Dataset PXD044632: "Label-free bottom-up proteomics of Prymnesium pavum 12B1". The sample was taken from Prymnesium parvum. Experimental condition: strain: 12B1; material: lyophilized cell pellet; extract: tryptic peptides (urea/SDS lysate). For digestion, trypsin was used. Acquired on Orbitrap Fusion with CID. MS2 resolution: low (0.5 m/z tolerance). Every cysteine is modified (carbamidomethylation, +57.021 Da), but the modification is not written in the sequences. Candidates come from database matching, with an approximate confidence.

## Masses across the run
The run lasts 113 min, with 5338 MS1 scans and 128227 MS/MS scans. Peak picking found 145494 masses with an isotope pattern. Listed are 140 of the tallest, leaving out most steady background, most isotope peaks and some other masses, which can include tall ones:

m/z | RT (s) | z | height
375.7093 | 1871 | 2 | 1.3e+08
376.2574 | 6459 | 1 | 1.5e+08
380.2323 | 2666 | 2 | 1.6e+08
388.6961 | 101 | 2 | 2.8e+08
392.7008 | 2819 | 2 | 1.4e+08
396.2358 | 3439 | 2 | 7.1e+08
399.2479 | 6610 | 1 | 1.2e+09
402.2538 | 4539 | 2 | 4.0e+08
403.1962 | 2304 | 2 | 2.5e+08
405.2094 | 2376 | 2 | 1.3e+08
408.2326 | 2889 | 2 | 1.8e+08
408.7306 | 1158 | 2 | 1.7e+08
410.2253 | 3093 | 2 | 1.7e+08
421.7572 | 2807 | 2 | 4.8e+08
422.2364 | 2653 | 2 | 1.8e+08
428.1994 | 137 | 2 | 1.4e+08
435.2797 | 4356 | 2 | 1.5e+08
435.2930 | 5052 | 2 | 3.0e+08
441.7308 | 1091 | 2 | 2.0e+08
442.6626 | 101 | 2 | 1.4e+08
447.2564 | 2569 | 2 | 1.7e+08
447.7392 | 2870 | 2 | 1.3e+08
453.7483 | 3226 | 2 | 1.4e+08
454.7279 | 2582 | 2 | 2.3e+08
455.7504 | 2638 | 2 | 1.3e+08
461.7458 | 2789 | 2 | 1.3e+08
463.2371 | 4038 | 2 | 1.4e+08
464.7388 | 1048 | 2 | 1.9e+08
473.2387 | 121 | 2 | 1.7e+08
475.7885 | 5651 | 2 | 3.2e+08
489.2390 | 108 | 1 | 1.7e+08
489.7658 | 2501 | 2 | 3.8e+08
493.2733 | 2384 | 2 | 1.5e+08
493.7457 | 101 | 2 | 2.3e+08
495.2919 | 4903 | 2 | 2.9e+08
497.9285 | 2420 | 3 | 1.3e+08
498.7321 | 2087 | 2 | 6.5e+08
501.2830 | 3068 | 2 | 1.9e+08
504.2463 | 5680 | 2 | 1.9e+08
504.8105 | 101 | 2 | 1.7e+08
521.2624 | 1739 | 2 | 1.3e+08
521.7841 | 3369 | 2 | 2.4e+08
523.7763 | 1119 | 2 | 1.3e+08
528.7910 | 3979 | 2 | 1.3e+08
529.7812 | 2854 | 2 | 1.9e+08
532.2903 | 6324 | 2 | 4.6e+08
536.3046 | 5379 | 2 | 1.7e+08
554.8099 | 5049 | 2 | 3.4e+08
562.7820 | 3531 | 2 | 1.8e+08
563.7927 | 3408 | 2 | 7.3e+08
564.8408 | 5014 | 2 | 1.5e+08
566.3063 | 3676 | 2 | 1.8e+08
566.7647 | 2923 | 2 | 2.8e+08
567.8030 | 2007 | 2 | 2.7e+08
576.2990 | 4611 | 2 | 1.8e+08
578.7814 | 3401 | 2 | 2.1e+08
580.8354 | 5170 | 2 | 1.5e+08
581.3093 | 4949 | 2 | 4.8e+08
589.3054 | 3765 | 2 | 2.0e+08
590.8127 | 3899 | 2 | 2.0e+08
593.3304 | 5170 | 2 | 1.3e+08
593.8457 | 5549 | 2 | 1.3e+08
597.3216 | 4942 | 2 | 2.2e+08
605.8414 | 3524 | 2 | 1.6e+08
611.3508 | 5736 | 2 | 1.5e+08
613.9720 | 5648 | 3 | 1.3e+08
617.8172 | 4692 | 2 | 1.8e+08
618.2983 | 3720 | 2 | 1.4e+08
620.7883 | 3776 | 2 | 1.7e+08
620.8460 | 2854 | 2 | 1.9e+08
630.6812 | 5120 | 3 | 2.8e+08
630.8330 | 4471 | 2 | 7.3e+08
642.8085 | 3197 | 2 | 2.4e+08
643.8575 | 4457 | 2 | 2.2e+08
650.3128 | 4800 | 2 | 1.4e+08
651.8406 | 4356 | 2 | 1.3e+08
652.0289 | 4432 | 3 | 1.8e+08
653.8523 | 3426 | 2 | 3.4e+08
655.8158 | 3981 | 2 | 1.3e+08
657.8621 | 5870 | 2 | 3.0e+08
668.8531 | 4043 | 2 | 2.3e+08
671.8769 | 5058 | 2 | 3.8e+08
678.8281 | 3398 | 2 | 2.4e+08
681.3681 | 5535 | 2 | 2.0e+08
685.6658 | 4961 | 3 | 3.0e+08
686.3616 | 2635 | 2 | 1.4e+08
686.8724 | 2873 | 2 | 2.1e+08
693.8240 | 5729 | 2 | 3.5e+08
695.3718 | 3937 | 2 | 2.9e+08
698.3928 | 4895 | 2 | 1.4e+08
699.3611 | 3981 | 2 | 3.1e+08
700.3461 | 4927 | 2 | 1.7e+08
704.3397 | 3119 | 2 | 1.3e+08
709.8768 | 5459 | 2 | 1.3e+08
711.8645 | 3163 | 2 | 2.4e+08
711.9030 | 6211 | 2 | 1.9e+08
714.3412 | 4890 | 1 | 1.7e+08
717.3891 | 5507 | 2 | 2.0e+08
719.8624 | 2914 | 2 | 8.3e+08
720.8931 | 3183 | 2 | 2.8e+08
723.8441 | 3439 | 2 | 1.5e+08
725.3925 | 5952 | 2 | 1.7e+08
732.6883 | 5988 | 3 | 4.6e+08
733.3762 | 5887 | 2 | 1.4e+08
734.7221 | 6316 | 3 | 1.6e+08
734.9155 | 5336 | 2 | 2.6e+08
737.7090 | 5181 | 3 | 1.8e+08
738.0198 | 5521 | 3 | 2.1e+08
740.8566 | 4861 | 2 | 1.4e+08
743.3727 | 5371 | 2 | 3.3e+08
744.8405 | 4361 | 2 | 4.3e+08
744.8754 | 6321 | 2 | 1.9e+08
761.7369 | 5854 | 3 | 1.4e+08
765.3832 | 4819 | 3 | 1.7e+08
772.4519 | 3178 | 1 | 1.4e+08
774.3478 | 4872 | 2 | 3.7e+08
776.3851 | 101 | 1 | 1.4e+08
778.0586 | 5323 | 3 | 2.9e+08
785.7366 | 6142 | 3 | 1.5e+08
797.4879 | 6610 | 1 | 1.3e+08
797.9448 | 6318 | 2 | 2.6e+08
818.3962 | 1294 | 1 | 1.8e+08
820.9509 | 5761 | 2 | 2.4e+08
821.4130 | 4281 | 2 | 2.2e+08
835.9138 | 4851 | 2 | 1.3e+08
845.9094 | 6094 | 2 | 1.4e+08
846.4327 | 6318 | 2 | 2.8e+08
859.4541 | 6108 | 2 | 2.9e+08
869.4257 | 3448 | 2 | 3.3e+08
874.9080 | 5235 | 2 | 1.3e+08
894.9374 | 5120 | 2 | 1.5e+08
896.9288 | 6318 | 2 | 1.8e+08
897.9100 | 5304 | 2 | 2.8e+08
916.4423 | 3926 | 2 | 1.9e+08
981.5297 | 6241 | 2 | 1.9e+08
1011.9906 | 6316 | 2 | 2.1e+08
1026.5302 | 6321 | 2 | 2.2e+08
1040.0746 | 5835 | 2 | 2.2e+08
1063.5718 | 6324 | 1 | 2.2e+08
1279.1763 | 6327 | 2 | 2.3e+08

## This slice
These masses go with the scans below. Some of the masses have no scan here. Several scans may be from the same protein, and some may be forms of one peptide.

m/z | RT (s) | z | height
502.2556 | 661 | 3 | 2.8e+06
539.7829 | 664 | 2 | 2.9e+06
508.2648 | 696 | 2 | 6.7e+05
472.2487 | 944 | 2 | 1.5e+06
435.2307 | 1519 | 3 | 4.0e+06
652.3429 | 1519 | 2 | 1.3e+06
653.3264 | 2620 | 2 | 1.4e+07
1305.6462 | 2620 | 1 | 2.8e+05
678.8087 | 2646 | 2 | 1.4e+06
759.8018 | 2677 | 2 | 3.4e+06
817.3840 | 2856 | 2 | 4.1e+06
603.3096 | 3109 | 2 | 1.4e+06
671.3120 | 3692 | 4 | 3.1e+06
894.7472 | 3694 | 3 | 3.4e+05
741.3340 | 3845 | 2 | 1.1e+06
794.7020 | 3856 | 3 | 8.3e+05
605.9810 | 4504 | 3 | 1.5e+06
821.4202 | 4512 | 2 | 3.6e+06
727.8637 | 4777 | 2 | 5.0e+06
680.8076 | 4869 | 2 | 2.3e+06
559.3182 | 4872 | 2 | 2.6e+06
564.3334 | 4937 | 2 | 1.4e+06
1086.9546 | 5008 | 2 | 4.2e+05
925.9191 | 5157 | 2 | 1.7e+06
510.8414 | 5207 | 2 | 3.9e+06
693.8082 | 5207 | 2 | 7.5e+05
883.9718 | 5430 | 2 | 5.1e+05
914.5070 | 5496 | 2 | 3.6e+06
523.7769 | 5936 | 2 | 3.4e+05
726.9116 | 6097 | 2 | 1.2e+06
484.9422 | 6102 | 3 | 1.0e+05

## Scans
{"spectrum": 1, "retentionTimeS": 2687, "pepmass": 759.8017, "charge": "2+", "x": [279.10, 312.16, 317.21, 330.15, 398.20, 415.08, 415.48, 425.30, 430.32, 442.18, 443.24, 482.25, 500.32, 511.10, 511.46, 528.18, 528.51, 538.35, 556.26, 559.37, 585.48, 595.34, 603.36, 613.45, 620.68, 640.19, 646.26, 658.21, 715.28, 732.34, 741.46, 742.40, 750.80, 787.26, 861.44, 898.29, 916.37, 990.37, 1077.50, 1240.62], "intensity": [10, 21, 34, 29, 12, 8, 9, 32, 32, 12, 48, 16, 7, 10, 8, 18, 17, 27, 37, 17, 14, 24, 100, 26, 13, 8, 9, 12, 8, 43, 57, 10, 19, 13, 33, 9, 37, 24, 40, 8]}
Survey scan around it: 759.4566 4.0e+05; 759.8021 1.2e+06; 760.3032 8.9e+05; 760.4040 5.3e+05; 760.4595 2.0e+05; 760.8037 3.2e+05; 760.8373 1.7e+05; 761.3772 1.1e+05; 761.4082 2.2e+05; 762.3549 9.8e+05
Peak annotations:
603.36	y5
732.34	y6
1077.50	y9
916.37	b7
861.44	y7
990.37	y8
750.80	p-H2O^2+
787.26	b6
658.21	b5
442.18	b3
279.10	b2
511.10	b4-H2O
898.29	b7-H2O
640.19	b5-H2O
1240.62	y10
715.28	y6-NH3
First choice: YDYSEEEPQCAK
Chance of being right: 0.99
Not ruled out: none in contention
Source protein: Cytochrome c oxidase subunit (AB1Y20_015813, A0AB34K2J6)

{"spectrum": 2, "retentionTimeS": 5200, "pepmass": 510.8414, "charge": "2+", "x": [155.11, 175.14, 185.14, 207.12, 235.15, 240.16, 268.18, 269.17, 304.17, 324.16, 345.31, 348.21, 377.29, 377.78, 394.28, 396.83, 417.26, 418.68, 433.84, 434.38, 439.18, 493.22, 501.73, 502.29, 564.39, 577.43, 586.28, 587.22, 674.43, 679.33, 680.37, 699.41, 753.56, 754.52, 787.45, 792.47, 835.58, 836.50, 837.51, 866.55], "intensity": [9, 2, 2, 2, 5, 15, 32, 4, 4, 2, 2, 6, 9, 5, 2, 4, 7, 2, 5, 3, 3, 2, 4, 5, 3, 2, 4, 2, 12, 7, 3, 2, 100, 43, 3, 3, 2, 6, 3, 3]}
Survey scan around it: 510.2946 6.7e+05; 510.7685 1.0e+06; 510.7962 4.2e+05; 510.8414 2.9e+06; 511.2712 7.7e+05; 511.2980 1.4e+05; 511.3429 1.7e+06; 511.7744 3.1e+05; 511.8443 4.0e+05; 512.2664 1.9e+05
Peak annotations:
753.56	y7
754.52	y7 isotope
268.18	b3
240.16	a3
155.11	b2
377.29	y7^2+
433.84	y8^2+
866.55	y8
577.43	b6
345.31	y3
First choice: GPIPVLVVVK
Chance of being right: 0.90
Not ruled out: none in contention
Source protein: DNA/RNA-binding protein Alba-like domain-containing protein (AB1Y20_000557, A0AB34KAF1)

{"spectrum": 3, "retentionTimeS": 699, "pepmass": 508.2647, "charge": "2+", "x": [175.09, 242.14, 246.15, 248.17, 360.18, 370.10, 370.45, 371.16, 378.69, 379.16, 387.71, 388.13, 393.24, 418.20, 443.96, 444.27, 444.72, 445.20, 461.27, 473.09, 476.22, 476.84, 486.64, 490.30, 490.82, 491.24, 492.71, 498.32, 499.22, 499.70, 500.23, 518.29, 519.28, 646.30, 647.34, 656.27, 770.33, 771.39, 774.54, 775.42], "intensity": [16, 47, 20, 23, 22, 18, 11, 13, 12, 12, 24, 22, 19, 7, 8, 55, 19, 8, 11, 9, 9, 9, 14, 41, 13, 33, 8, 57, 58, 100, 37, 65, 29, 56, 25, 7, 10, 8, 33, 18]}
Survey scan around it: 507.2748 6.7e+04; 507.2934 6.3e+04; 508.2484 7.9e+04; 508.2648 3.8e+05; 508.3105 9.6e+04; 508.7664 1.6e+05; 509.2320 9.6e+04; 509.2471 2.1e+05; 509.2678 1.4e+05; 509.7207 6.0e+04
Peak annotations:
499.70	p-H2O^2+
518.29	y5
498.32	b5
646.30	y6
444.27	y8^2+
242.14	b3
774.54	y7
519.28	y5 isotope
647.34	y6 isotope
387.71	y7^2+
360.18	y3
246.15	y2
370.10	b4
775.42	y7 isotope
175.09	y1
461.27	y4
770.33	b8
656.27	b7
First choice: GAIQQGTNAR
Chance of being right: 0.99
Not ruled out: none in contention
Source protein: Transmembrane protein (AB1Y20_000458, A0AB34K867)

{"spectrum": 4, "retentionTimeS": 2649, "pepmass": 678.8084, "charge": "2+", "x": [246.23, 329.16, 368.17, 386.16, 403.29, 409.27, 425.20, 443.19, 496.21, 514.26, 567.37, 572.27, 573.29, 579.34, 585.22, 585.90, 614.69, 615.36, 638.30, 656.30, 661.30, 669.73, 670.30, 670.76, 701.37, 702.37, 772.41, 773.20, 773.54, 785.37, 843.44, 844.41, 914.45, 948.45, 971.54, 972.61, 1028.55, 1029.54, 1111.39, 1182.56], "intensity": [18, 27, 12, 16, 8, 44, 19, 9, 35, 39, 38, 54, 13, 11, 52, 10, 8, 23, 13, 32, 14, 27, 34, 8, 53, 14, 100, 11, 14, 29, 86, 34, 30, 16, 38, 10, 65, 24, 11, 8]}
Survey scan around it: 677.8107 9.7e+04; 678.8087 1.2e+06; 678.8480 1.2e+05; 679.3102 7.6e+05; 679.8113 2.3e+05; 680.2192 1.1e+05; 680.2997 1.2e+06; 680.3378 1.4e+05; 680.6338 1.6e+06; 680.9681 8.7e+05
Peak annotations:
772.41	y6
843.44	y7
1028.55	y10
572.27	y4
701.37	y5
585.22	b8
409.27	y3
514.26	b7
971.54	y9
567.37	b8-H2O
496.21	b7-H2O
670.30	p-H2O^2+
844.41	y7 isotope
656.30	b9
914.45	y8
785.37	b10
329.16	b4
1029.54	y10 isotope
425.20	b6-H2O
246.23	y2
948.45	b11
386.16	b5
702.37	y5 isotope
638.30	b9-H2O
573.29	y4 isotope
368.17	b5-H2O
579.34	y11^2+
1111.39	b12
972.61	y9 isotope
443.19	b6
1182.56	b13
First choice: AGAEGGAAAEYYAR
Chance of being right: 0.99
Not ruled out: none in contention
Source protein: Uncharacterized protein (AB1Y20_011097, A0AB34INB8)

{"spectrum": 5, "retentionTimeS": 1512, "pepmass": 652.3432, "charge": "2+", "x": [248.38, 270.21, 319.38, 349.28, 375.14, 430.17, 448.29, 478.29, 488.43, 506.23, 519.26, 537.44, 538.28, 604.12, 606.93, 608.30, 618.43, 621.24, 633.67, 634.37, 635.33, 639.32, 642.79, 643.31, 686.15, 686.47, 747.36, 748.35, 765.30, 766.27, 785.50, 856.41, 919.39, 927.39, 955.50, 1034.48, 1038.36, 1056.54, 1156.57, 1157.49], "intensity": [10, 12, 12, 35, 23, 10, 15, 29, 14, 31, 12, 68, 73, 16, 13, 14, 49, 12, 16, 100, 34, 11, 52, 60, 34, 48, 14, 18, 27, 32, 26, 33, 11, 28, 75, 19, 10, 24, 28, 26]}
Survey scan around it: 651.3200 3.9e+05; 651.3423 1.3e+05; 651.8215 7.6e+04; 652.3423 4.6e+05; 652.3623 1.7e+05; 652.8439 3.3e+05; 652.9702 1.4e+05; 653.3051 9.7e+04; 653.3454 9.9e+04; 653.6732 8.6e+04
Peak annotations:
955.50	b9
643.31	p-H2O^2+
618.43	y6
686.47	b6
349.28	y3
856.41	b8
478.29	b9^2+
785.50	b7
1056.54	b10
1034.48	y10
448.29	y4
519.26	y5
270.21	b2
919.39	y9
First choice: IRDGEDVAVTTK
Chance of being right: 0.99
Not ruled out: none in contention
Source protein: DNA/RNA-binding protein Alba-like domain-containing protein (AB1Y20_000557, A0AB34KAF1)

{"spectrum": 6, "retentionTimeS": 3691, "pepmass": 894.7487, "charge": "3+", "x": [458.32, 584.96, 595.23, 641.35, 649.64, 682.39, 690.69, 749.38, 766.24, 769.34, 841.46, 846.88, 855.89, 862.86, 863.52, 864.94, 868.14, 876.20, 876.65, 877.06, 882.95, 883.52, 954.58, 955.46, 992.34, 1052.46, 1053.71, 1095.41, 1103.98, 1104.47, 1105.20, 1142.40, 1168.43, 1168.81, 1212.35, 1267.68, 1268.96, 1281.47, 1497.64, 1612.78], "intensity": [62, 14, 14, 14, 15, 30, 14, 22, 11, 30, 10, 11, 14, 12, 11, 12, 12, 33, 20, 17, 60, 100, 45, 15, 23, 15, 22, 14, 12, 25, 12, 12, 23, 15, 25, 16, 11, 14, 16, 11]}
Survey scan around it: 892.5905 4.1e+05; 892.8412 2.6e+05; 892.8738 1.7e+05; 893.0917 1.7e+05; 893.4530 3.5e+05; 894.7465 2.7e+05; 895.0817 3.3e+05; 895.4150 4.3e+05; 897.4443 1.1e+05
Peak annotations:
883.52	y8
458.32	y4
954.58	y9
682.39	y6
769.34	y7
1212.35	b24^2+ or b12-NH3
1168.43	y11
1053.71	y10
1267.68	y12
955.46	y9 isotope
855.89	y17^2+ or b17-H2O^2+
595.23	y5
584.96	y11^2+
1103.98	b22-H2O^2+
864.94	b17^2+
First choice: QGSSETDHMANASVVDVANSSHPTLK
Chance of being right: 0.90
Not ruled out: none in contention
Source protein: DNA/RNA-binding protein Alba-like domain-containing protein (AB1Y20_000557, A0AB34KAF1)

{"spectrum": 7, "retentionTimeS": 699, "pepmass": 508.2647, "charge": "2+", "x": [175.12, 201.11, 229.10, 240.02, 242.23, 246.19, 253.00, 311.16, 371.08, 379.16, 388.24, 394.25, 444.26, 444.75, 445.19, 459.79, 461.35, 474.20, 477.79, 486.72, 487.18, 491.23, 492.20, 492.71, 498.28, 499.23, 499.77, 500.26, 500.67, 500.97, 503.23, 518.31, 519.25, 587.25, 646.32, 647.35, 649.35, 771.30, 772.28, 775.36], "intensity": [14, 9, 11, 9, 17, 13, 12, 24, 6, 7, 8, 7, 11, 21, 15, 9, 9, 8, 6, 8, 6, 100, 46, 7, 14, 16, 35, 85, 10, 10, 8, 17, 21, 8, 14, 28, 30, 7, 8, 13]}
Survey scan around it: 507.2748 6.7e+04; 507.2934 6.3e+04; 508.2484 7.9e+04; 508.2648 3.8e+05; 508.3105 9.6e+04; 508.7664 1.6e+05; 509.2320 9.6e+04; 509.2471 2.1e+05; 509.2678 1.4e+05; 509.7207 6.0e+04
Same precursor as scan 3 and at about the same time. Recurring here: that scan's b3, b5, y1, y2, y4, y5 and y6.
Peak annotations:
242.23	b3
518.31	y5
499.23	p-H2O^2+
646.32	y6
175.12	y1
498.28	b5
246.19	y2
444.26	y4-NH3 or y8^2+
461.35	y4
First choice: GAIQQGTNAR
Chance of being right: 0.99
Not ruled out: none in contention
Source protein: Transmembrane protein (AB1Y20_000458, A0AB34K867)

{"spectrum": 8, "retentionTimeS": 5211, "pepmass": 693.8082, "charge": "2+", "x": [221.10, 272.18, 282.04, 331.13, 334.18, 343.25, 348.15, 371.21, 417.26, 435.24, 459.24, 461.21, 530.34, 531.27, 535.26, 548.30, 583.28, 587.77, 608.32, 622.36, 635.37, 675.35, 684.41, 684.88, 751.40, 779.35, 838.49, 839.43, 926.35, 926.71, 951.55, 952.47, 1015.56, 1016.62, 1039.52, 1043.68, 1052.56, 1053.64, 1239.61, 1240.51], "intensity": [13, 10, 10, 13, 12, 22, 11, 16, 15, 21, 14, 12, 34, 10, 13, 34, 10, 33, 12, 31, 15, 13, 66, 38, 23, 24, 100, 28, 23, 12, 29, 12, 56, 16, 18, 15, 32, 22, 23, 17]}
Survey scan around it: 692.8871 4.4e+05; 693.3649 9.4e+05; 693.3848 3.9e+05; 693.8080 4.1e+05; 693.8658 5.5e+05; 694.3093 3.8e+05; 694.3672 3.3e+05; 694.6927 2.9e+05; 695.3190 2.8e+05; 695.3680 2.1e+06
Peak annotations:
684.41	p-H2O^2+
779.35	y7
926.35	y8
1039.52	y9
535.26	y5
461.21	b4
608.32	b5
348.15	b3
First choice: AFELFDEDSTGR
Chance of being right: 0.90
Not ruled out: none in contention
Source protein: EF-hand domain-containing protein (AB1Y20_022842, A0AB34JEY7)

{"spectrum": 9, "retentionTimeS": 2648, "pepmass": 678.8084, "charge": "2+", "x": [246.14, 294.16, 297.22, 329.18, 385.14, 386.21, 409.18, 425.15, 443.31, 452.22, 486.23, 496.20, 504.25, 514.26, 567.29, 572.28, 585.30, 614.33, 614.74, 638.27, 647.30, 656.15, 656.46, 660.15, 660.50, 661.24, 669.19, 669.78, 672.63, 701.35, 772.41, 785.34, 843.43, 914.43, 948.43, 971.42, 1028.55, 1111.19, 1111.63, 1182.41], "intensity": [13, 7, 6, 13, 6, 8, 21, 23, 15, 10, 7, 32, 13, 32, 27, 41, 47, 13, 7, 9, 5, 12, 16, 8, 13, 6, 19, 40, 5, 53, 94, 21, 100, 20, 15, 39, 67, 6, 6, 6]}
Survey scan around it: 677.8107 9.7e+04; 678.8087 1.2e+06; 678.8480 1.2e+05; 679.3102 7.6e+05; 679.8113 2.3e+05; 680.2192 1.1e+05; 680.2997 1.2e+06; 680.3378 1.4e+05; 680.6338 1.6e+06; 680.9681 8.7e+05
Same precursor as scan 4 and at about the same time. Recurring here: that scan's y3, y4, y5, y6, y7, y8, y9 and y10.
Peak annotations:
843.43	y7
772.41	y6
1028.55	y10
701.35	y5
585.30	b8
572.28	y4
669.78	p-H2O^2+
971.42	y9
496.20	b7-H2O
514.26	b7
567.29	b8-H2O
425.15	b6-H2O
785.34	b10
409.18	y3
914.43	y8
656.46	b9
443.31	b6
948.43	b11
246.14	y2
329.18	b4
638.27	b9-H2O
386.21	b5
614.74	y12^2+
1182.41	b13
1111.63	b12
First choice: AGAEGGAAAEYYAR
Chance of being right: 0.99
Not ruled out: none in contention
Source protein: Uncharacterized protein (AB1Y20_011097, A0AB34INB8)

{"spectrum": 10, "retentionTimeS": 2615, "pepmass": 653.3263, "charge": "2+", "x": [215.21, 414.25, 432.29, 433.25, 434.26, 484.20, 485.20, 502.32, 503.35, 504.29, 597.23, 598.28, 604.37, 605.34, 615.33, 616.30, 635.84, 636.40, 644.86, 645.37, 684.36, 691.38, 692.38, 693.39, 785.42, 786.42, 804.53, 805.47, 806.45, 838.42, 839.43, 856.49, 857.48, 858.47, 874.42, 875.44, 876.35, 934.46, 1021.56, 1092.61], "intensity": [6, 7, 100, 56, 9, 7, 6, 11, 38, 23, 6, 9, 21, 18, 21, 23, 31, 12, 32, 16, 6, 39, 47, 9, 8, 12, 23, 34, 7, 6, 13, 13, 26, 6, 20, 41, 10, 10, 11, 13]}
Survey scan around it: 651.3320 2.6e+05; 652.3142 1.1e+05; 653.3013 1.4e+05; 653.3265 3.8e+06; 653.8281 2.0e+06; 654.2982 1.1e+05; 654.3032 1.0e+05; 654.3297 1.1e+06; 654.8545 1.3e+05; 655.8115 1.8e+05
Peak annotations:
432.29	y4
691.38	y7
503.35	y5
804.53	y8
615.33	b6
604.37	y6
874.42	b9
856.49	b9-H2O
786.42	y8-H2O or b8-NH3
502.32	b5
785.42	b8-H2O
414.25	y4-H2O
484.20	b5-H2O
215.21	b2
597.23	b6-H2O
684.36	b7-H2O
First choice: VDASELSTAPTSK
Chance of being right: 0.99
Not ruled out: none in contention
Source protein: Cytochrome c oxidase subunit (AB1Y20_015813, A0AB34K2J6)

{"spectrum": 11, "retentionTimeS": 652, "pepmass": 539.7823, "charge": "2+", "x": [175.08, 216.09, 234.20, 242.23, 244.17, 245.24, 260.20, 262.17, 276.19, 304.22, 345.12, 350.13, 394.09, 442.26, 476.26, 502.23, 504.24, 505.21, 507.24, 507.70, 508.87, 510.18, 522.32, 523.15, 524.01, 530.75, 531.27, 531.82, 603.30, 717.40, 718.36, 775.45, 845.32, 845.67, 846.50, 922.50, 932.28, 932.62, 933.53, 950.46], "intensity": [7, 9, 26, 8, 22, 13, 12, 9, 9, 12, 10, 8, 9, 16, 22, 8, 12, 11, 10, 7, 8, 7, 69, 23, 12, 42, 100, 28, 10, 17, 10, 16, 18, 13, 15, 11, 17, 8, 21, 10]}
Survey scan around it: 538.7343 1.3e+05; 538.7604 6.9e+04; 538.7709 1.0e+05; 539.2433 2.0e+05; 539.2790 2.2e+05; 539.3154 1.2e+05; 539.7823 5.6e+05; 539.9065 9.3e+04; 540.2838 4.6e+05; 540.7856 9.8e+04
Peak annotations:
531.27	p-H2O^2+
234.20	y2
476.26	y4
845.32	b7
717.40	b6
775.45	y7
304.22	b2
922.50	y8
603.30	b5
718.36	b6 isotope
276.19	a2
932.62	b8
502.23	b4
350.13	b6-H2O^2+
First choice: RFPTTNQSK
Chance of being right: 0.99
Not ruled out: none in contention
Source protein: Cytochrome c oxidase subunit (AB1Y20_015813, A0AB34K2J6)

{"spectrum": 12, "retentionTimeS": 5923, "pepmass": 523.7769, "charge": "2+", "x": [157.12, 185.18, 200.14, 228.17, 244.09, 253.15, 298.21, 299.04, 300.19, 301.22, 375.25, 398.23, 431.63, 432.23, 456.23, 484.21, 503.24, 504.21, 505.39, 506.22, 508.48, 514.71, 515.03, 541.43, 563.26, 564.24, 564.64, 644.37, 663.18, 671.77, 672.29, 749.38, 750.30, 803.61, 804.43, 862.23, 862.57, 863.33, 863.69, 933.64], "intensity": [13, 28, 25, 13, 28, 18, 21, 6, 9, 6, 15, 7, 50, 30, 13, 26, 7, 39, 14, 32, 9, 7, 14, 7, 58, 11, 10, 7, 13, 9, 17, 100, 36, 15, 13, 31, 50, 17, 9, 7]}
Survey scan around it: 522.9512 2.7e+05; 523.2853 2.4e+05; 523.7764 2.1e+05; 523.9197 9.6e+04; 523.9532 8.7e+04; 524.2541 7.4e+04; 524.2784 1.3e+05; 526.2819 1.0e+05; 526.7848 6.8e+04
Peak annotations:
749.38	y6
563.26	y5
431.63	y7^2+
862.57	y7
750.30	y6 isotope
506.22	y4
244.09	y2
185.18	b2
484.21	b4
298.21	b3
672.29	b6
375.25	y3
803.61	b7
515.03	p-H2O^2+
157.12	a2
564.24	y5 isotope
541.43	b5
933.64	y8
644.37	a6
First choice: LAIWGMMPK
Chance of being right: 0.99
Not ruled out: none in contention
Source protein: 50S ribosomal protein L13 (AB1Y20_020765, A0AB34K0D9)

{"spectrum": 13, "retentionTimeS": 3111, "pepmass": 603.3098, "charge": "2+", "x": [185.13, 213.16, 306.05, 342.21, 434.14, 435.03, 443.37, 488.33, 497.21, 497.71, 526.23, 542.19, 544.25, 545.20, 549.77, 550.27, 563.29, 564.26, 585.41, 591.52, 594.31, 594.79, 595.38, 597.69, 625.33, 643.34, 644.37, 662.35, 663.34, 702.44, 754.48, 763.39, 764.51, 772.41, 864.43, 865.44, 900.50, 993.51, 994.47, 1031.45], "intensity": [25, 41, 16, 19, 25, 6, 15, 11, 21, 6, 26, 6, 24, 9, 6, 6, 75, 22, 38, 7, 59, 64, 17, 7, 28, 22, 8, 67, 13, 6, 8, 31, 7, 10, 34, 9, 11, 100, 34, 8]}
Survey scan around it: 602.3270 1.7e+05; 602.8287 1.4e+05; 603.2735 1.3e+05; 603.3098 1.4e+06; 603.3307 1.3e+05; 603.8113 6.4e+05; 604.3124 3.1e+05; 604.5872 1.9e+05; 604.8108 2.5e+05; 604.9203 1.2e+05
Peak annotations:
993.51	y8
563.29	y4
662.35	y5
594.79	p-H2O^2+
213.16	b2
994.47	y8 isotope
864.43	y7
763.39	y6
625.33	b6-H2O
526.23	b5-H2O
185.13	a2
434.14	y3
544.25	b5
564.26	y4 isotope
643.34	b6
497.21	y8^2+
342.21	b3
306.05	y2
443.37	b4
663.34	y5 isotope
900.50	b8
488.33	y8-H2O^2+
772.41	b7
865.44	y7 isotope
545.20	b5 isotope
1031.45	b9
754.48	b7-H2O
764.51	y6 isotope
435.03	y3 isotope
First choice: LVETTVEQMR
Chance of being right: 0.99
Not ruled out: none in contention
Source protein: Synergin gamma C-terminal domain-containing protein (AB1Y20_015176, A0AB34K019)

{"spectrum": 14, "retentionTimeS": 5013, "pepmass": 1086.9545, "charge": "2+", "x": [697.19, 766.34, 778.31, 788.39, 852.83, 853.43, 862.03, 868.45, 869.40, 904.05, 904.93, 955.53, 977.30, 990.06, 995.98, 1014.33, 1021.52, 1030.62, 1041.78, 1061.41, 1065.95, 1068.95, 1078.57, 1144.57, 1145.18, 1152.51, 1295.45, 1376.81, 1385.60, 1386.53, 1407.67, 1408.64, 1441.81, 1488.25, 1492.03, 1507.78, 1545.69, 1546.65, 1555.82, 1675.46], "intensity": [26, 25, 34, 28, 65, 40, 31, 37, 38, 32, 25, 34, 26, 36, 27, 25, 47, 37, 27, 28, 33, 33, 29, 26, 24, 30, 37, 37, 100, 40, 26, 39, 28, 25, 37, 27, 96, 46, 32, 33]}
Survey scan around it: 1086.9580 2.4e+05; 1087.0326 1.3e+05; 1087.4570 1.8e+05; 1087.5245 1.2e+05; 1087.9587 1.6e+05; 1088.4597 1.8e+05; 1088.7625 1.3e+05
Peak annotations:
1385.60	y12
1545.69	y13
1546.65	y13 isotope
1386.53	y12 isotope
868.45	y7
955.53	y8
788.39	b7
First choice: WGAAIECPDMSSPACTTYR
Chance of being right: 0.60
Not ruled out: something unlisted (confidence 0.40)
Source protein: Uncharacterized protein (AB1Y20_011097, A0AB34INB8), if the peptide is right

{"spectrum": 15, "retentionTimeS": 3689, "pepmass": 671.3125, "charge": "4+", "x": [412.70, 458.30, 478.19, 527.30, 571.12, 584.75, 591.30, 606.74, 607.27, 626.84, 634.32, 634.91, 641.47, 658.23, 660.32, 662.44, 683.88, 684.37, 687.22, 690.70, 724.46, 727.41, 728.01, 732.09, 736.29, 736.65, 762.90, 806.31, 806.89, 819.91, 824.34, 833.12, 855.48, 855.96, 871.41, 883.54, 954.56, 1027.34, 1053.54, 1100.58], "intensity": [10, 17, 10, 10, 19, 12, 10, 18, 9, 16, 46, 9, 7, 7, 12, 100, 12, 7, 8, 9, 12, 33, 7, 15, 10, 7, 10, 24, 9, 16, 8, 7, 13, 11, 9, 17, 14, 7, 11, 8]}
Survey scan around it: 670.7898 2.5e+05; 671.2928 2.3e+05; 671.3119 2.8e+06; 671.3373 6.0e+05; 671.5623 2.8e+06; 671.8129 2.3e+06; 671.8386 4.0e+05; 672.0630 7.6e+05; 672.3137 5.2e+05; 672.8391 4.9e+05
The same neutral mass as scan 6, in a different charge state and at about the same time. Recurring here: that scan's y4, y8, y9 and y10.
Peak annotations:
634.32	y12^2+
727.41	y14^2+
883.54	y8
458.30	y4
819.91	y16^2+
954.56	y9
855.48	y17^2+
660.32	y19^3+
683.88	y13^2+
1053.54	y10
527.30	y10^2+
762.90	y15^2+
687.22	b7-H2O
824.34	b8-H2O
833.12	y24^3+
1027.34	b10-NH3
First choice: QGSSETDHMANASVVDVANSSHPTLK
Chance of being right: 0.99
Not ruled out: none in contention
Source protein: DNA/RNA-binding protein Alba-like domain-containing protein (AB1Y20_000557, A0AB34KAF1)

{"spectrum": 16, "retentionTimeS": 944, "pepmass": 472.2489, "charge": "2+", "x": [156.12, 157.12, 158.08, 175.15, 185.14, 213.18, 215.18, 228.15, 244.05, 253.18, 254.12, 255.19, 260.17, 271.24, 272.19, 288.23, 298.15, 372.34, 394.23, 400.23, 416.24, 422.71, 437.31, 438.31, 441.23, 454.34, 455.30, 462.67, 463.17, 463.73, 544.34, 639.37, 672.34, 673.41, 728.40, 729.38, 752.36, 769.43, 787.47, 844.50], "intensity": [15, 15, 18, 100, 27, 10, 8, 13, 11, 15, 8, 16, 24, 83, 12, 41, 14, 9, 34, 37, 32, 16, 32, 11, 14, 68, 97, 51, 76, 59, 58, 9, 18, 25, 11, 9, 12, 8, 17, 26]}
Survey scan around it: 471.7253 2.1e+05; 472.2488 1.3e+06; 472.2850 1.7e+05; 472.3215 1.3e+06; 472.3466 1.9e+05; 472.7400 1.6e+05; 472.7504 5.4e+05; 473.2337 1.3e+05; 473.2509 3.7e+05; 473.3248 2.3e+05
Peak annotations:
175.15	y1
271.24	b3
463.17	p-H2O^2+
544.34	y4
288.23	y2
400.23	b4
394.23	y6^2+
416.24	y3
844.50	y7
673.41	y5
158.08	y1-NH3
787.47	y6
422.71	y7^2+
253.18	b3-H2O
752.36	b7-NH3
639.37	b6-NH3
769.43	b7
First choice: VGNEQQLR
Chance of being right: 0.99
Not ruled out: none in contention
Source protein: Uncharacterized protein (AB1Y20_005558, A0AB34J546)

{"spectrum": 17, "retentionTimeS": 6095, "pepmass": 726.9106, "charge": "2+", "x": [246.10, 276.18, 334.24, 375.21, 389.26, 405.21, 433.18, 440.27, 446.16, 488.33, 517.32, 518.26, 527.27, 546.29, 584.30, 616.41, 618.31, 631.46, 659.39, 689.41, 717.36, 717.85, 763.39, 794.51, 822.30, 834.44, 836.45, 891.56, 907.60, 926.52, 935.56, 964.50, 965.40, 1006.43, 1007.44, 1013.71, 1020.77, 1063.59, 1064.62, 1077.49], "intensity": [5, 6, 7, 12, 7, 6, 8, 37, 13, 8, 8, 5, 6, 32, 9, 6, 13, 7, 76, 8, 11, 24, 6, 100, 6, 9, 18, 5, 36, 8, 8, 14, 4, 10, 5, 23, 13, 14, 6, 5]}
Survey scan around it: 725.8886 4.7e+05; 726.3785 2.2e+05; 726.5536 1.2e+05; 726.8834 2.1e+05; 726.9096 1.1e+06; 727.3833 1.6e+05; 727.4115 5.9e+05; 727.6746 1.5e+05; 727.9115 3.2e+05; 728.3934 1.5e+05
Peak annotations:
794.51	y8
659.39	b6
440.27	y4
907.60	y9
546.29	b5
717.85	p-H2O^2+
1013.71	b10
618.31	y12^2+
1020.77	y10
584.30	y6
926.52	b9
433.18	b4
631.46	a6
334.24	b3
527.27	y5
405.21	a4
246.10	y2
First choice: AFDVILPLGSPPAR
Chance of being right: 0.99
Not ruled out: none in contention
Source protein: 50S ribosomal protein L13 (AB1Y20_020765, A0AB34K0D9)

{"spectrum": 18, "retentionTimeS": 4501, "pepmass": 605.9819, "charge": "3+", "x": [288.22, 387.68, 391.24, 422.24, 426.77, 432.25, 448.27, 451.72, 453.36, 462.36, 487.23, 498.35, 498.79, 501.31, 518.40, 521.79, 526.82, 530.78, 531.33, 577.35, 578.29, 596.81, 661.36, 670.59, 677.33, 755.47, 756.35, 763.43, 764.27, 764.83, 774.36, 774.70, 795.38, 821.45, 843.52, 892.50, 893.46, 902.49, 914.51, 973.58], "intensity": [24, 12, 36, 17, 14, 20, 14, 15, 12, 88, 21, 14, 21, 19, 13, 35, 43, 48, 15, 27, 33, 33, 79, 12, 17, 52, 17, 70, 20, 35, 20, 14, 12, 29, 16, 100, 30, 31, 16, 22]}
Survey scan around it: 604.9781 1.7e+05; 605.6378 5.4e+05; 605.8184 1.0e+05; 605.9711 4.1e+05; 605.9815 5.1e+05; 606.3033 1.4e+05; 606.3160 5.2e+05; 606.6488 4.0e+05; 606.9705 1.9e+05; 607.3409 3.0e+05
Peak annotations:
661.36	y5
521.79	b11^2+
764.83	b15^2+
578.29	b12^2+
902.49	y8
821.45	b16^2+
288.22	y2
973.58	y9
487.23	y9^2+
774.36	y6
432.25	b4
501.31	y4
422.24	b8^2+
843.52	b8
914.51	b9
451.72	y8^2+
First choice: SESKPNTVAGAICNVIR
Chance of being right: 0.99
Not ruled out: none in contention
Source protein: DNA/RNA-binding protein Alba-like domain-containing protein (AB1Y20_000557, A0AB34KAF1)

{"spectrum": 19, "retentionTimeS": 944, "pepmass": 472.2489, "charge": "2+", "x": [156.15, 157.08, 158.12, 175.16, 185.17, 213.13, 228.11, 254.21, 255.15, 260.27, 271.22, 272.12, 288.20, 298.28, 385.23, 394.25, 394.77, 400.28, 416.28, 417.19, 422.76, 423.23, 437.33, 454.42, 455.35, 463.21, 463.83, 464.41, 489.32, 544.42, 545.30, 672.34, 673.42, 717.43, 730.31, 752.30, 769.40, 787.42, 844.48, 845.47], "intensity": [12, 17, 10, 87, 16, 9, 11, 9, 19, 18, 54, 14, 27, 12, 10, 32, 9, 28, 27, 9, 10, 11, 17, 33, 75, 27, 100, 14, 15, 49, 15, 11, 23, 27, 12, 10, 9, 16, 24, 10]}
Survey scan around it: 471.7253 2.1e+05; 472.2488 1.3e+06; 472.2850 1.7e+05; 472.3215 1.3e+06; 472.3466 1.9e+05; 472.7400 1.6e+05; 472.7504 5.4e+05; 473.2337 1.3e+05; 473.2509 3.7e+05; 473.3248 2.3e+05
Same precursor as scan 16 and at about the same time. Recurring here: that scan's y2, y3, y4, y5, y6, y6^2+, y7 and y7^2+.
Peak annotations:
175.16	y1
271.22	b3
544.42	y4
394.25	y6^2+
400.28	b4
463.21	p-H2O^2+
416.28	y3
288.20	y2
844.48	y7
673.42	y5
157.08	b2
787.42	y6
545.30	y4 isotope
422.76	y7^2+
752.30	b7-NH3
845.47	y7 isotope
254.21	b3-NH3
417.19	y3 isotope
769.40	b7
First choice: VGNEQQLR
Chance of being right: 0.99
Not ruled out: none in contention
Source protein: Uncharacterized protein (AB1Y20_005558, A0AB34J546)

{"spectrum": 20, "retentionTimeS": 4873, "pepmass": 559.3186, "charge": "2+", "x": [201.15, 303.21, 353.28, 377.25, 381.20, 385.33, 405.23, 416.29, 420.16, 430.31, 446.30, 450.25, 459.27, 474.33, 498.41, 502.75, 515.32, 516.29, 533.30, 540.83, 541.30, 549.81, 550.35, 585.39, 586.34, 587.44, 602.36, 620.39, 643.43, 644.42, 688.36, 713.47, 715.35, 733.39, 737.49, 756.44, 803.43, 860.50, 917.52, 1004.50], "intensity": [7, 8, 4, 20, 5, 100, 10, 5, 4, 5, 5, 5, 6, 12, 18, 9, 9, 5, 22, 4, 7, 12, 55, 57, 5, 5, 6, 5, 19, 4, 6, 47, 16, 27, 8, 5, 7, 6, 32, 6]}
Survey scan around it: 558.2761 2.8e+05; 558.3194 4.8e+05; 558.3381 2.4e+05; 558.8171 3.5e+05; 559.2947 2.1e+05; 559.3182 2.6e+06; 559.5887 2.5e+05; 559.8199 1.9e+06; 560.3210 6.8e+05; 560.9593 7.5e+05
Peak annotations:
385.33	y3
585.39	y5
550.35	p-H2O^2+
713.47	y6
917.52	y8
733.39	b7
533.30	b5
377.25	a4
498.41	y4
715.35	b7-H2O
405.23	b4
502.75	y9^2+
515.32	b5-H2O
201.15	b2
860.50	y7
602.36	b6-H2O
459.27	y8^2+
1004.50	y9
450.25	y8-H2O^2+
586.34	y5 isotope
620.39	b6
First choice: LSGFQSLPLR
Chance of being right: 0.99
Not ruled out: none in contention
Source protein: Uncharacterized protein (AB1Y20_011097, A0AB34INB8)

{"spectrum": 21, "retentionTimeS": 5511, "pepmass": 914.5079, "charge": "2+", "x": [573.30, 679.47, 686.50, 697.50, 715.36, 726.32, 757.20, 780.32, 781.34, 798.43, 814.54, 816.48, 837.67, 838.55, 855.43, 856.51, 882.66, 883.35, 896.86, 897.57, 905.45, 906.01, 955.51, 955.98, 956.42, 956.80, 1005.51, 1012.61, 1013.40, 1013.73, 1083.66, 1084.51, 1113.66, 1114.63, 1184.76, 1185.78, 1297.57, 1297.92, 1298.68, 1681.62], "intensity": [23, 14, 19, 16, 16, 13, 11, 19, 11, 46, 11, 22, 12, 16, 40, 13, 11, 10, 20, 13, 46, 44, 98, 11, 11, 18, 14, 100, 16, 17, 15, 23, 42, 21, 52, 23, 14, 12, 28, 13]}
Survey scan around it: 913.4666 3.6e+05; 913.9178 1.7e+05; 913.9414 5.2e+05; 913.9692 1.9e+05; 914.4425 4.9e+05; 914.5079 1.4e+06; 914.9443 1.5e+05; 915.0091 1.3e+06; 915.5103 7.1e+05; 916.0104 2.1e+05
Peak annotations:
1012.61	y10
955.51	y9
1184.76	y12
905.45	p-H2O^2+
798.43	b9-H2O
1113.66	y11
855.43	b10-H2O
1185.78	y12 isotope
573.30	y5
816.48	b9
1114.63	y11 isotope
686.50	y6
715.36	b8
697.50	b8-H2O
1297.57	y13
856.51	b10-H2O isotope
First choice: GSSLSVLATGPTAINQAIK
Chance of being right: 0.99
Not ruled out: none in contention
Source protein: DNA/RNA-binding protein Alba-like domain-containing protein (AB1Y20_000557, A0AB34KAF1)

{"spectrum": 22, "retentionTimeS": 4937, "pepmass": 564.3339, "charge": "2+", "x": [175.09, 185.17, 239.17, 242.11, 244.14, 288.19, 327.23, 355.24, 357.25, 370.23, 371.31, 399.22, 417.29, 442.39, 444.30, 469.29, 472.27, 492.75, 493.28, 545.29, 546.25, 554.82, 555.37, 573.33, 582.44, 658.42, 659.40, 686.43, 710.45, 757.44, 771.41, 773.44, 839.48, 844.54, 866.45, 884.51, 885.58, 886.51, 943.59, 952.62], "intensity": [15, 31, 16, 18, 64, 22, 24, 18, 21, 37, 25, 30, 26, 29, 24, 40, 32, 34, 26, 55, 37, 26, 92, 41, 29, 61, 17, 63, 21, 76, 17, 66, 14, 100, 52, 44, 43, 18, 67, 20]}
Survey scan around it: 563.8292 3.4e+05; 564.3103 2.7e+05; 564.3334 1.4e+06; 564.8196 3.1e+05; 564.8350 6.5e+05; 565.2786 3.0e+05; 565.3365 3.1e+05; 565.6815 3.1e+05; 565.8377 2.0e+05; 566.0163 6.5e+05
Peak annotations:
844.54	y8
757.44	y7
943.59	y9
244.14	y2
686.43	y6
884.51	b9
573.33	y5
472.27	y9^2+
185.17	b2
442.39	b5
444.30	y4
357.25	y3
771.41	b8
First choice: LAVSALESLPK
Chance of being right: 0.99
Not ruled out: none in contention
Source protein: Synergin gamma C-terminal domain-containing protein (AB1Y20_015176, A0AB34K019)

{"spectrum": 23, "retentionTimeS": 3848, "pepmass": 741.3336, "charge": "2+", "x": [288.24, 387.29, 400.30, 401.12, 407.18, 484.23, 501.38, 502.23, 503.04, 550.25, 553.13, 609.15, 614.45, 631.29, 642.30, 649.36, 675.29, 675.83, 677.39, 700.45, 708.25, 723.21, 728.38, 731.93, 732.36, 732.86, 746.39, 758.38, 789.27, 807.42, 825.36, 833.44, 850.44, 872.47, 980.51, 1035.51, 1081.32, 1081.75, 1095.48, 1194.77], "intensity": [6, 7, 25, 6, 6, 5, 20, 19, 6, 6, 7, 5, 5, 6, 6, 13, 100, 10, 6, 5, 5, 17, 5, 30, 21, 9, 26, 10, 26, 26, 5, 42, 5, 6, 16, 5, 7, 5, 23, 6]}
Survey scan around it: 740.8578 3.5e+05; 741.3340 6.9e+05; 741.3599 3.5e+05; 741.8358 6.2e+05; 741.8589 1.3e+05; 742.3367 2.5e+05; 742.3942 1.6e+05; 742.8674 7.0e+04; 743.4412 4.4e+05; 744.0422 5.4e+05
Peak annotations:
675.29	y6
833.44	y8
731.93	p-H2O^2+
789.27	b8-H2O
746.39	y7
807.42	b8
1095.48	y10
502.23	b5
980.51	y9
649.36	b6
387.29	b4
407.18	y3
503.04	b5 isotope
631.29	b6-H2O
484.23	b5-H2O
728.38	y7-H2O
First choice: TGEVDFSAPGNTMR
Chance of being right: 0.99
Not ruled out: none in contention
Source protein: Uncharacterized protein (AB1Y20_005558, A0AB34J546)

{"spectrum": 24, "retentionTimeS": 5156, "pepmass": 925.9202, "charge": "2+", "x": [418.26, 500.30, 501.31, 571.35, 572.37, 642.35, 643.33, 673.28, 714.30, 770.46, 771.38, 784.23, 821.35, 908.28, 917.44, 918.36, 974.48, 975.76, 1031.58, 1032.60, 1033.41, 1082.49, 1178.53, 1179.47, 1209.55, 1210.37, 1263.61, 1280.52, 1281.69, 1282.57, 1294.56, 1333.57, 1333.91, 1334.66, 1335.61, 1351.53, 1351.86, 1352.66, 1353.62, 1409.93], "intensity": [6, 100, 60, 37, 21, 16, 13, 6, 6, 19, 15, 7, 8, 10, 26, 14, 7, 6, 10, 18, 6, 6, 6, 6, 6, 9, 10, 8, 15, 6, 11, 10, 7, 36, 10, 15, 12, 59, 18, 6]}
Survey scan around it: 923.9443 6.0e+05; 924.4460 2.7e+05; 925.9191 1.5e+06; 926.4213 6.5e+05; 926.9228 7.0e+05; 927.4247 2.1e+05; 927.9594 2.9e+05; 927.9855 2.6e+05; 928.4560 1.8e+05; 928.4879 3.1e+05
Peak annotations:
500.30	y6
571.35	y7
770.46	y10
642.35	y8
1351.53	b16
1263.61	b15-NH3
1031.58	y13
1333.57	b16-H2O
1280.52	b15
974.48	y12
673.28	b8
1209.55	b14
1178.53	y14
First choice: GGGLSADDFGGFGAAAPGGGGR
Chance of being right: 0.90
Not ruled out: none in contention
Source protein: Synergin gamma C-terminal domain-containing protein (AB1Y20_015176, A0AB34K019)

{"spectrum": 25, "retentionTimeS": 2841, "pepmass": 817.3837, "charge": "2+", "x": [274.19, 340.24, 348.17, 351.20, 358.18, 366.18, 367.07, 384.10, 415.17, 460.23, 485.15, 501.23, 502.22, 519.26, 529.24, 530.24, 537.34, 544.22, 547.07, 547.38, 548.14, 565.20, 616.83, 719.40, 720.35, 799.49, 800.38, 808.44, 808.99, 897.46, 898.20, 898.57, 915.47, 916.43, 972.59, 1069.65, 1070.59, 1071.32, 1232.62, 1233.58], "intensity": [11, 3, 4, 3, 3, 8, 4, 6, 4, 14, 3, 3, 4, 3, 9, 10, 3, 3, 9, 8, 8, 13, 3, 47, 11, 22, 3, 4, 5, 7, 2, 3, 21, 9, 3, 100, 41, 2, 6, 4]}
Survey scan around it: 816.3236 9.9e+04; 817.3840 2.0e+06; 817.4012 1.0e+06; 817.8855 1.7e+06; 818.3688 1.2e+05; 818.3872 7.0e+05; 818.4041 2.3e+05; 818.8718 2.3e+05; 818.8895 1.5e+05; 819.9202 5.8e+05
Peak annotations:
1069.65	y11
719.40	y7 or b7
1070.59	y11 isotope
799.49	b8-NH3
915.47	y9 or b9
565.20	b5 or y5
547.07	b5-H2O
384.10	b4-H2O
1232.62	y12
808.44	p-H2O^2+
1233.58	y12 isotope
972.59	y10
616.83	y12^2+
537.34	a5
First choice: ENGTYPGPVPGETSTK
Chance of being right: 0.90
Not ruled out: none in contention
Source protein: Cytochrome c oxidase subunit (AB1Y20_015813, A0AB34K2J6)

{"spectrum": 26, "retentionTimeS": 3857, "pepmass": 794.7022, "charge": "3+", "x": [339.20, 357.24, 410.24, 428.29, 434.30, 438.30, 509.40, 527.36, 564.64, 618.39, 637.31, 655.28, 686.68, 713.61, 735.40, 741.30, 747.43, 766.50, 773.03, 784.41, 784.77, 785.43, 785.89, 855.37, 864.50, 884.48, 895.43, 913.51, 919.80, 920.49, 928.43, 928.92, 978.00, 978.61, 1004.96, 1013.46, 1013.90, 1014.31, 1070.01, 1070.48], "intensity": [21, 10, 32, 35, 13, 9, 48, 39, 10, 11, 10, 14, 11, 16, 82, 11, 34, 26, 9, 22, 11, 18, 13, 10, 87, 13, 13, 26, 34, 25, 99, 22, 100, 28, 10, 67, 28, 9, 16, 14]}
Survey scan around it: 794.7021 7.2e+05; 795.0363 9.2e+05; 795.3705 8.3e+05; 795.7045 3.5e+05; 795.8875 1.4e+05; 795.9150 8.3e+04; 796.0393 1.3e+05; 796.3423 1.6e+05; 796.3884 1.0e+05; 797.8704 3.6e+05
Peak annotations:
978.00	y17^2+
928.43	y16^2+
864.50	y15^2+
735.40	y13^2+
509.40	b6-H2O
527.36	b6
428.29	b5
747.43	y7
410.24	b5-H2O
1013.90	y18^2+
766.50	b8-H2O
913.51	b9
784.41	b8
339.20	b4-H2O
1070.01	y19^2+
655.28	b7
895.43	b9-H2O
434.30	y4
884.48	y8
618.39	y6
357.24	b4
637.31	b7-H2O
855.37	y15-H2O^2+
First choice: AATLAVQEEPDEDEHEALSTAR
Chance of being right: 0.99
Not ruled out: none in contention
Source protein: Synergin gamma C-terminal domain-containing protein (AB1Y20_015176, A0AB34K019)

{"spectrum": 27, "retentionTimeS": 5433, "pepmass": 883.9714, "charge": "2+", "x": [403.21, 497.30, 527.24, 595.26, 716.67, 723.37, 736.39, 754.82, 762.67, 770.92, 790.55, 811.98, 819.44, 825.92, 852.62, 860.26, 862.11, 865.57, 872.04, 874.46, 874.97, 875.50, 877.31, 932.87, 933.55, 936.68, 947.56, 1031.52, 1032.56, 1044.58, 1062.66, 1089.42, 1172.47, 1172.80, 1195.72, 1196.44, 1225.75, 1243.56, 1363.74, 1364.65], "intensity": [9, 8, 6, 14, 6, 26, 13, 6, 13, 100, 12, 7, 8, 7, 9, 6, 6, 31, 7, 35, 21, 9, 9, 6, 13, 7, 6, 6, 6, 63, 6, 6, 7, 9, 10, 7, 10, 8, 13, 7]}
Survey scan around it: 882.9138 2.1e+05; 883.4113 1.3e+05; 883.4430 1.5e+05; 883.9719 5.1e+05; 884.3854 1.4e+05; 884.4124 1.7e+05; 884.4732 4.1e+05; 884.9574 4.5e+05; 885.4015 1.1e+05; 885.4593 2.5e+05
Peak annotations:
770.92	y14^2+
1044.58	y9
723.37	b7
874.97	p-H2O^2+
595.26	b6
933.55	b9-H2O
1225.75	y11-H2O
1172.80	y10
1243.56	y11
947.56	y8
First choice: ILPAEAQPMSLEALQR
Chance of being right: 0.90
Not ruled out: none in contention
Source protein: Transmembrane protein (AB1Y20_000458, A0AB34K867)

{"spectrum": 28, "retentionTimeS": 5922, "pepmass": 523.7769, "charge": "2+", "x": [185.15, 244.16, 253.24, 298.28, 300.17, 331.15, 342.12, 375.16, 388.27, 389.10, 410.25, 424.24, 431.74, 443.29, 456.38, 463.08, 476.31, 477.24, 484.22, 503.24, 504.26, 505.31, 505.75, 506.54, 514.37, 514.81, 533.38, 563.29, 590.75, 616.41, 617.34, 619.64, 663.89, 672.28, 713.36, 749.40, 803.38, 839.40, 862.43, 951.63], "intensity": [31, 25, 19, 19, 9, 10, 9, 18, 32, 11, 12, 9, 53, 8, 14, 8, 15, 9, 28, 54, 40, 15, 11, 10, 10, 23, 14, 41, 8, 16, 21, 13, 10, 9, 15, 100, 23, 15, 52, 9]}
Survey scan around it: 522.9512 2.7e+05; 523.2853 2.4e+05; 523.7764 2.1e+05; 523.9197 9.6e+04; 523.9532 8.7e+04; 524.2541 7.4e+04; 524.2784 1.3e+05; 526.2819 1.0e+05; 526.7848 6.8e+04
The same precursor as scan 12 and at about the same time. Shared peaks include that scan's b6, b7, y2, y3, y5, y6, y7 and y7^2+.
Peak annotations:
749.40	y6
431.74	y7^2+
862.43	y7
563.29	y5
185.15	b2
484.22	b4
244.16	y2
803.38	b7
514.81	p-H2O^2+
298.28	b3
375.16	y3
672.28	b6
First choice: LAIWGMMPK
Chance of being right: 0.99
Not ruled out: none in contention
Source protein: 50S ribosomal protein L13 (AB1Y20_020765, A0AB34K0D9)

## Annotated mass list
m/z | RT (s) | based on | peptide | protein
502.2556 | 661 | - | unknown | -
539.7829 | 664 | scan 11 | RFPTTNQSK | Cytochrome c oxidase subunit (A0AB34K2J6)
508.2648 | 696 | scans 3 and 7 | GAIQQGTNAR | Transmembrane protein (A0AB34K867)
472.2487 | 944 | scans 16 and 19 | VGNEQQLR | Uncharacterized protein (A0AB34J546)
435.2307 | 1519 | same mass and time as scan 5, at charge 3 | IRDGEDVAVTTK | DNA/RNA-binding protein Alba-like domain-containing protein (A0AB34KAF1)
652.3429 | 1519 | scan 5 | IRDGEDVAVTTK | DNA/RNA-binding protein Alba-like domain-containing protein (A0AB34KAF1)
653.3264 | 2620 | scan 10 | VDASELSTAPTSK | Cytochrome c oxidase subunit (A0AB34K2J6)
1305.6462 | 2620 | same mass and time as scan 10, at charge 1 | VDASELSTAPTSK | Cytochrome c oxidase subunit (A0AB34K2J6)
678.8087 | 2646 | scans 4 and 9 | AGAEGGAAAEYYAR | Uncharacterized protein (A0AB34INB8)
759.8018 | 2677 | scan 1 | YDYSEEEPQCAK | Cytochrome c oxidase subunit (A0AB34K2J6)
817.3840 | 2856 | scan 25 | ENGTYPGPVPGETSTK | Cytochrome c oxidase subunit (A0AB34K2J6)
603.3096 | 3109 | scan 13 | LVETTVEQMR | Synergin gamma C-terminal domain-containing protein (A0AB34K019)
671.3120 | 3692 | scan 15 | QGSSETDHMANASVVDVANSSHPTLK | DNA/RNA-binding protein Alba-like domain-containing protein (A0AB34KAF1)
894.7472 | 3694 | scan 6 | QGSSETDHMANASVVDVANSSHPTLK | DNA/RNA-binding protein Alba-like domain-containing protein (A0AB34KAF1)
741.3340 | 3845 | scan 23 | TGEVDFSAPGNTMR | Uncharacterized protein (A0AB34J546)
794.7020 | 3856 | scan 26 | AATLAVQEEPDEDEHEALSTAR | Synergin gamma C-terminal domain-containing protein (A0AB34K019)
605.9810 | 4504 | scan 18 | SESKPNTVAGAICNVIR | DNA/RNA-binding protein Alba-like domain-containing protein (A0AB34KAF1)
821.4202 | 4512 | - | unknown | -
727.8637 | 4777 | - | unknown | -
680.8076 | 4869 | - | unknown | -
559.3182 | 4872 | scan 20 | LSGFQSLPLR | Uncharacterized protein (A0AB34INB8)
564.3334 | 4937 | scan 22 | LAVSALESLPK | Synergin gamma C-terminal domain-containing protein (A0AB34K019)
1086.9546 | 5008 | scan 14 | WGAAIECPDMSSPACTTYR (uncertain) | Uncharacterized protein (A0AB34INB8), if the peptide is right
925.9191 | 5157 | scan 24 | GGGLSADDFGGFGAAAPGGGGR | Synergin gamma C-terminal domain-containing protein (A0AB34K019)
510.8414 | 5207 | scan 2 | GPIPVLVVVK | DNA/RNA-binding protein Alba-like domain-containing protein (A0AB34KAF1)
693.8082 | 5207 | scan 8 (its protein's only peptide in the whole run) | AFELFDEDSTGR | EF-hand domain-containing protein (A0AB34JEY7) (rests on one peptide)
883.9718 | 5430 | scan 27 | ILPAEAQPMSLEALQR | Transmembrane protein (A0AB34K867)
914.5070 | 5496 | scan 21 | GSSLSVLATGPTAINQAIK | DNA/RNA-binding protein Alba-like domain-containing protein (A0AB34KAF1)
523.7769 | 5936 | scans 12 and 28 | LAIWGMMPK | 50S ribosomal protein L13 (A0AB34K0D9)
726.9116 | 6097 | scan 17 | AFDVILPLGSPPAR | 50S ribosomal protein L13 (A0AB34K0D9)
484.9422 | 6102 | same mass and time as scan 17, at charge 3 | AFDVILPLGSPPAR | 50S ribosomal protein L13 (A0AB34K0D9)

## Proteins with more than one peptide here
- Scans 1, 10, 11 and 25: 4 peptides of Cytochrome c oxidase subunit (AB1Y20_015813, A0AB34K2J6). These scans cover residues 2-23, 37-48 and 70-85 of its 88 residues.
- Scans 2, 5, 6, 15, 18 and 21: 5 peptides of DNA/RNA-binding protein Alba-like domain-containing protein (AB1Y20_000557, A0AB34KAF1). These scans cover residues 57-82, 85-101, 105-123 and 196-217 of its 263 residues.
- Scans 3, 7 and 27: 2 peptides of Transmembrane protein (AB1Y20_000458, A0AB34K867). These scans cover residues 283-298 and 353-362 of its 388 residues.
- Scans 4, 9 and 20: 2 peptides of Uncharacterized protein (AB1Y20_011097, A0AB34INB8). These scans cover residues 241-250 and 275-288 of its 359 residues. Scan 14 may belong here too.
- Scans 12, 17 and 28: 2 peptides of 50S ribosomal protein L13 (AB1Y20_020765, A0AB34K0D9). These scans cover residues 160-168 and 200-213 of its 225 residues.
- Scans 13, 22, 24 and 26: 4 peptides of Synergin gamma C-terminal domain-containing protein (AB1Y20_015176, A0AB34K019). These scans cover residues 857-878, 1572-1592 and 1666-1687 of its 1742 residues.
- Scans 16, 19 and 23: 2 peptides of Uncharacterized protein (AB1Y20_005558, A0AB34J546). These scans cover residues 25-38 and 70-77 of its 134 residues.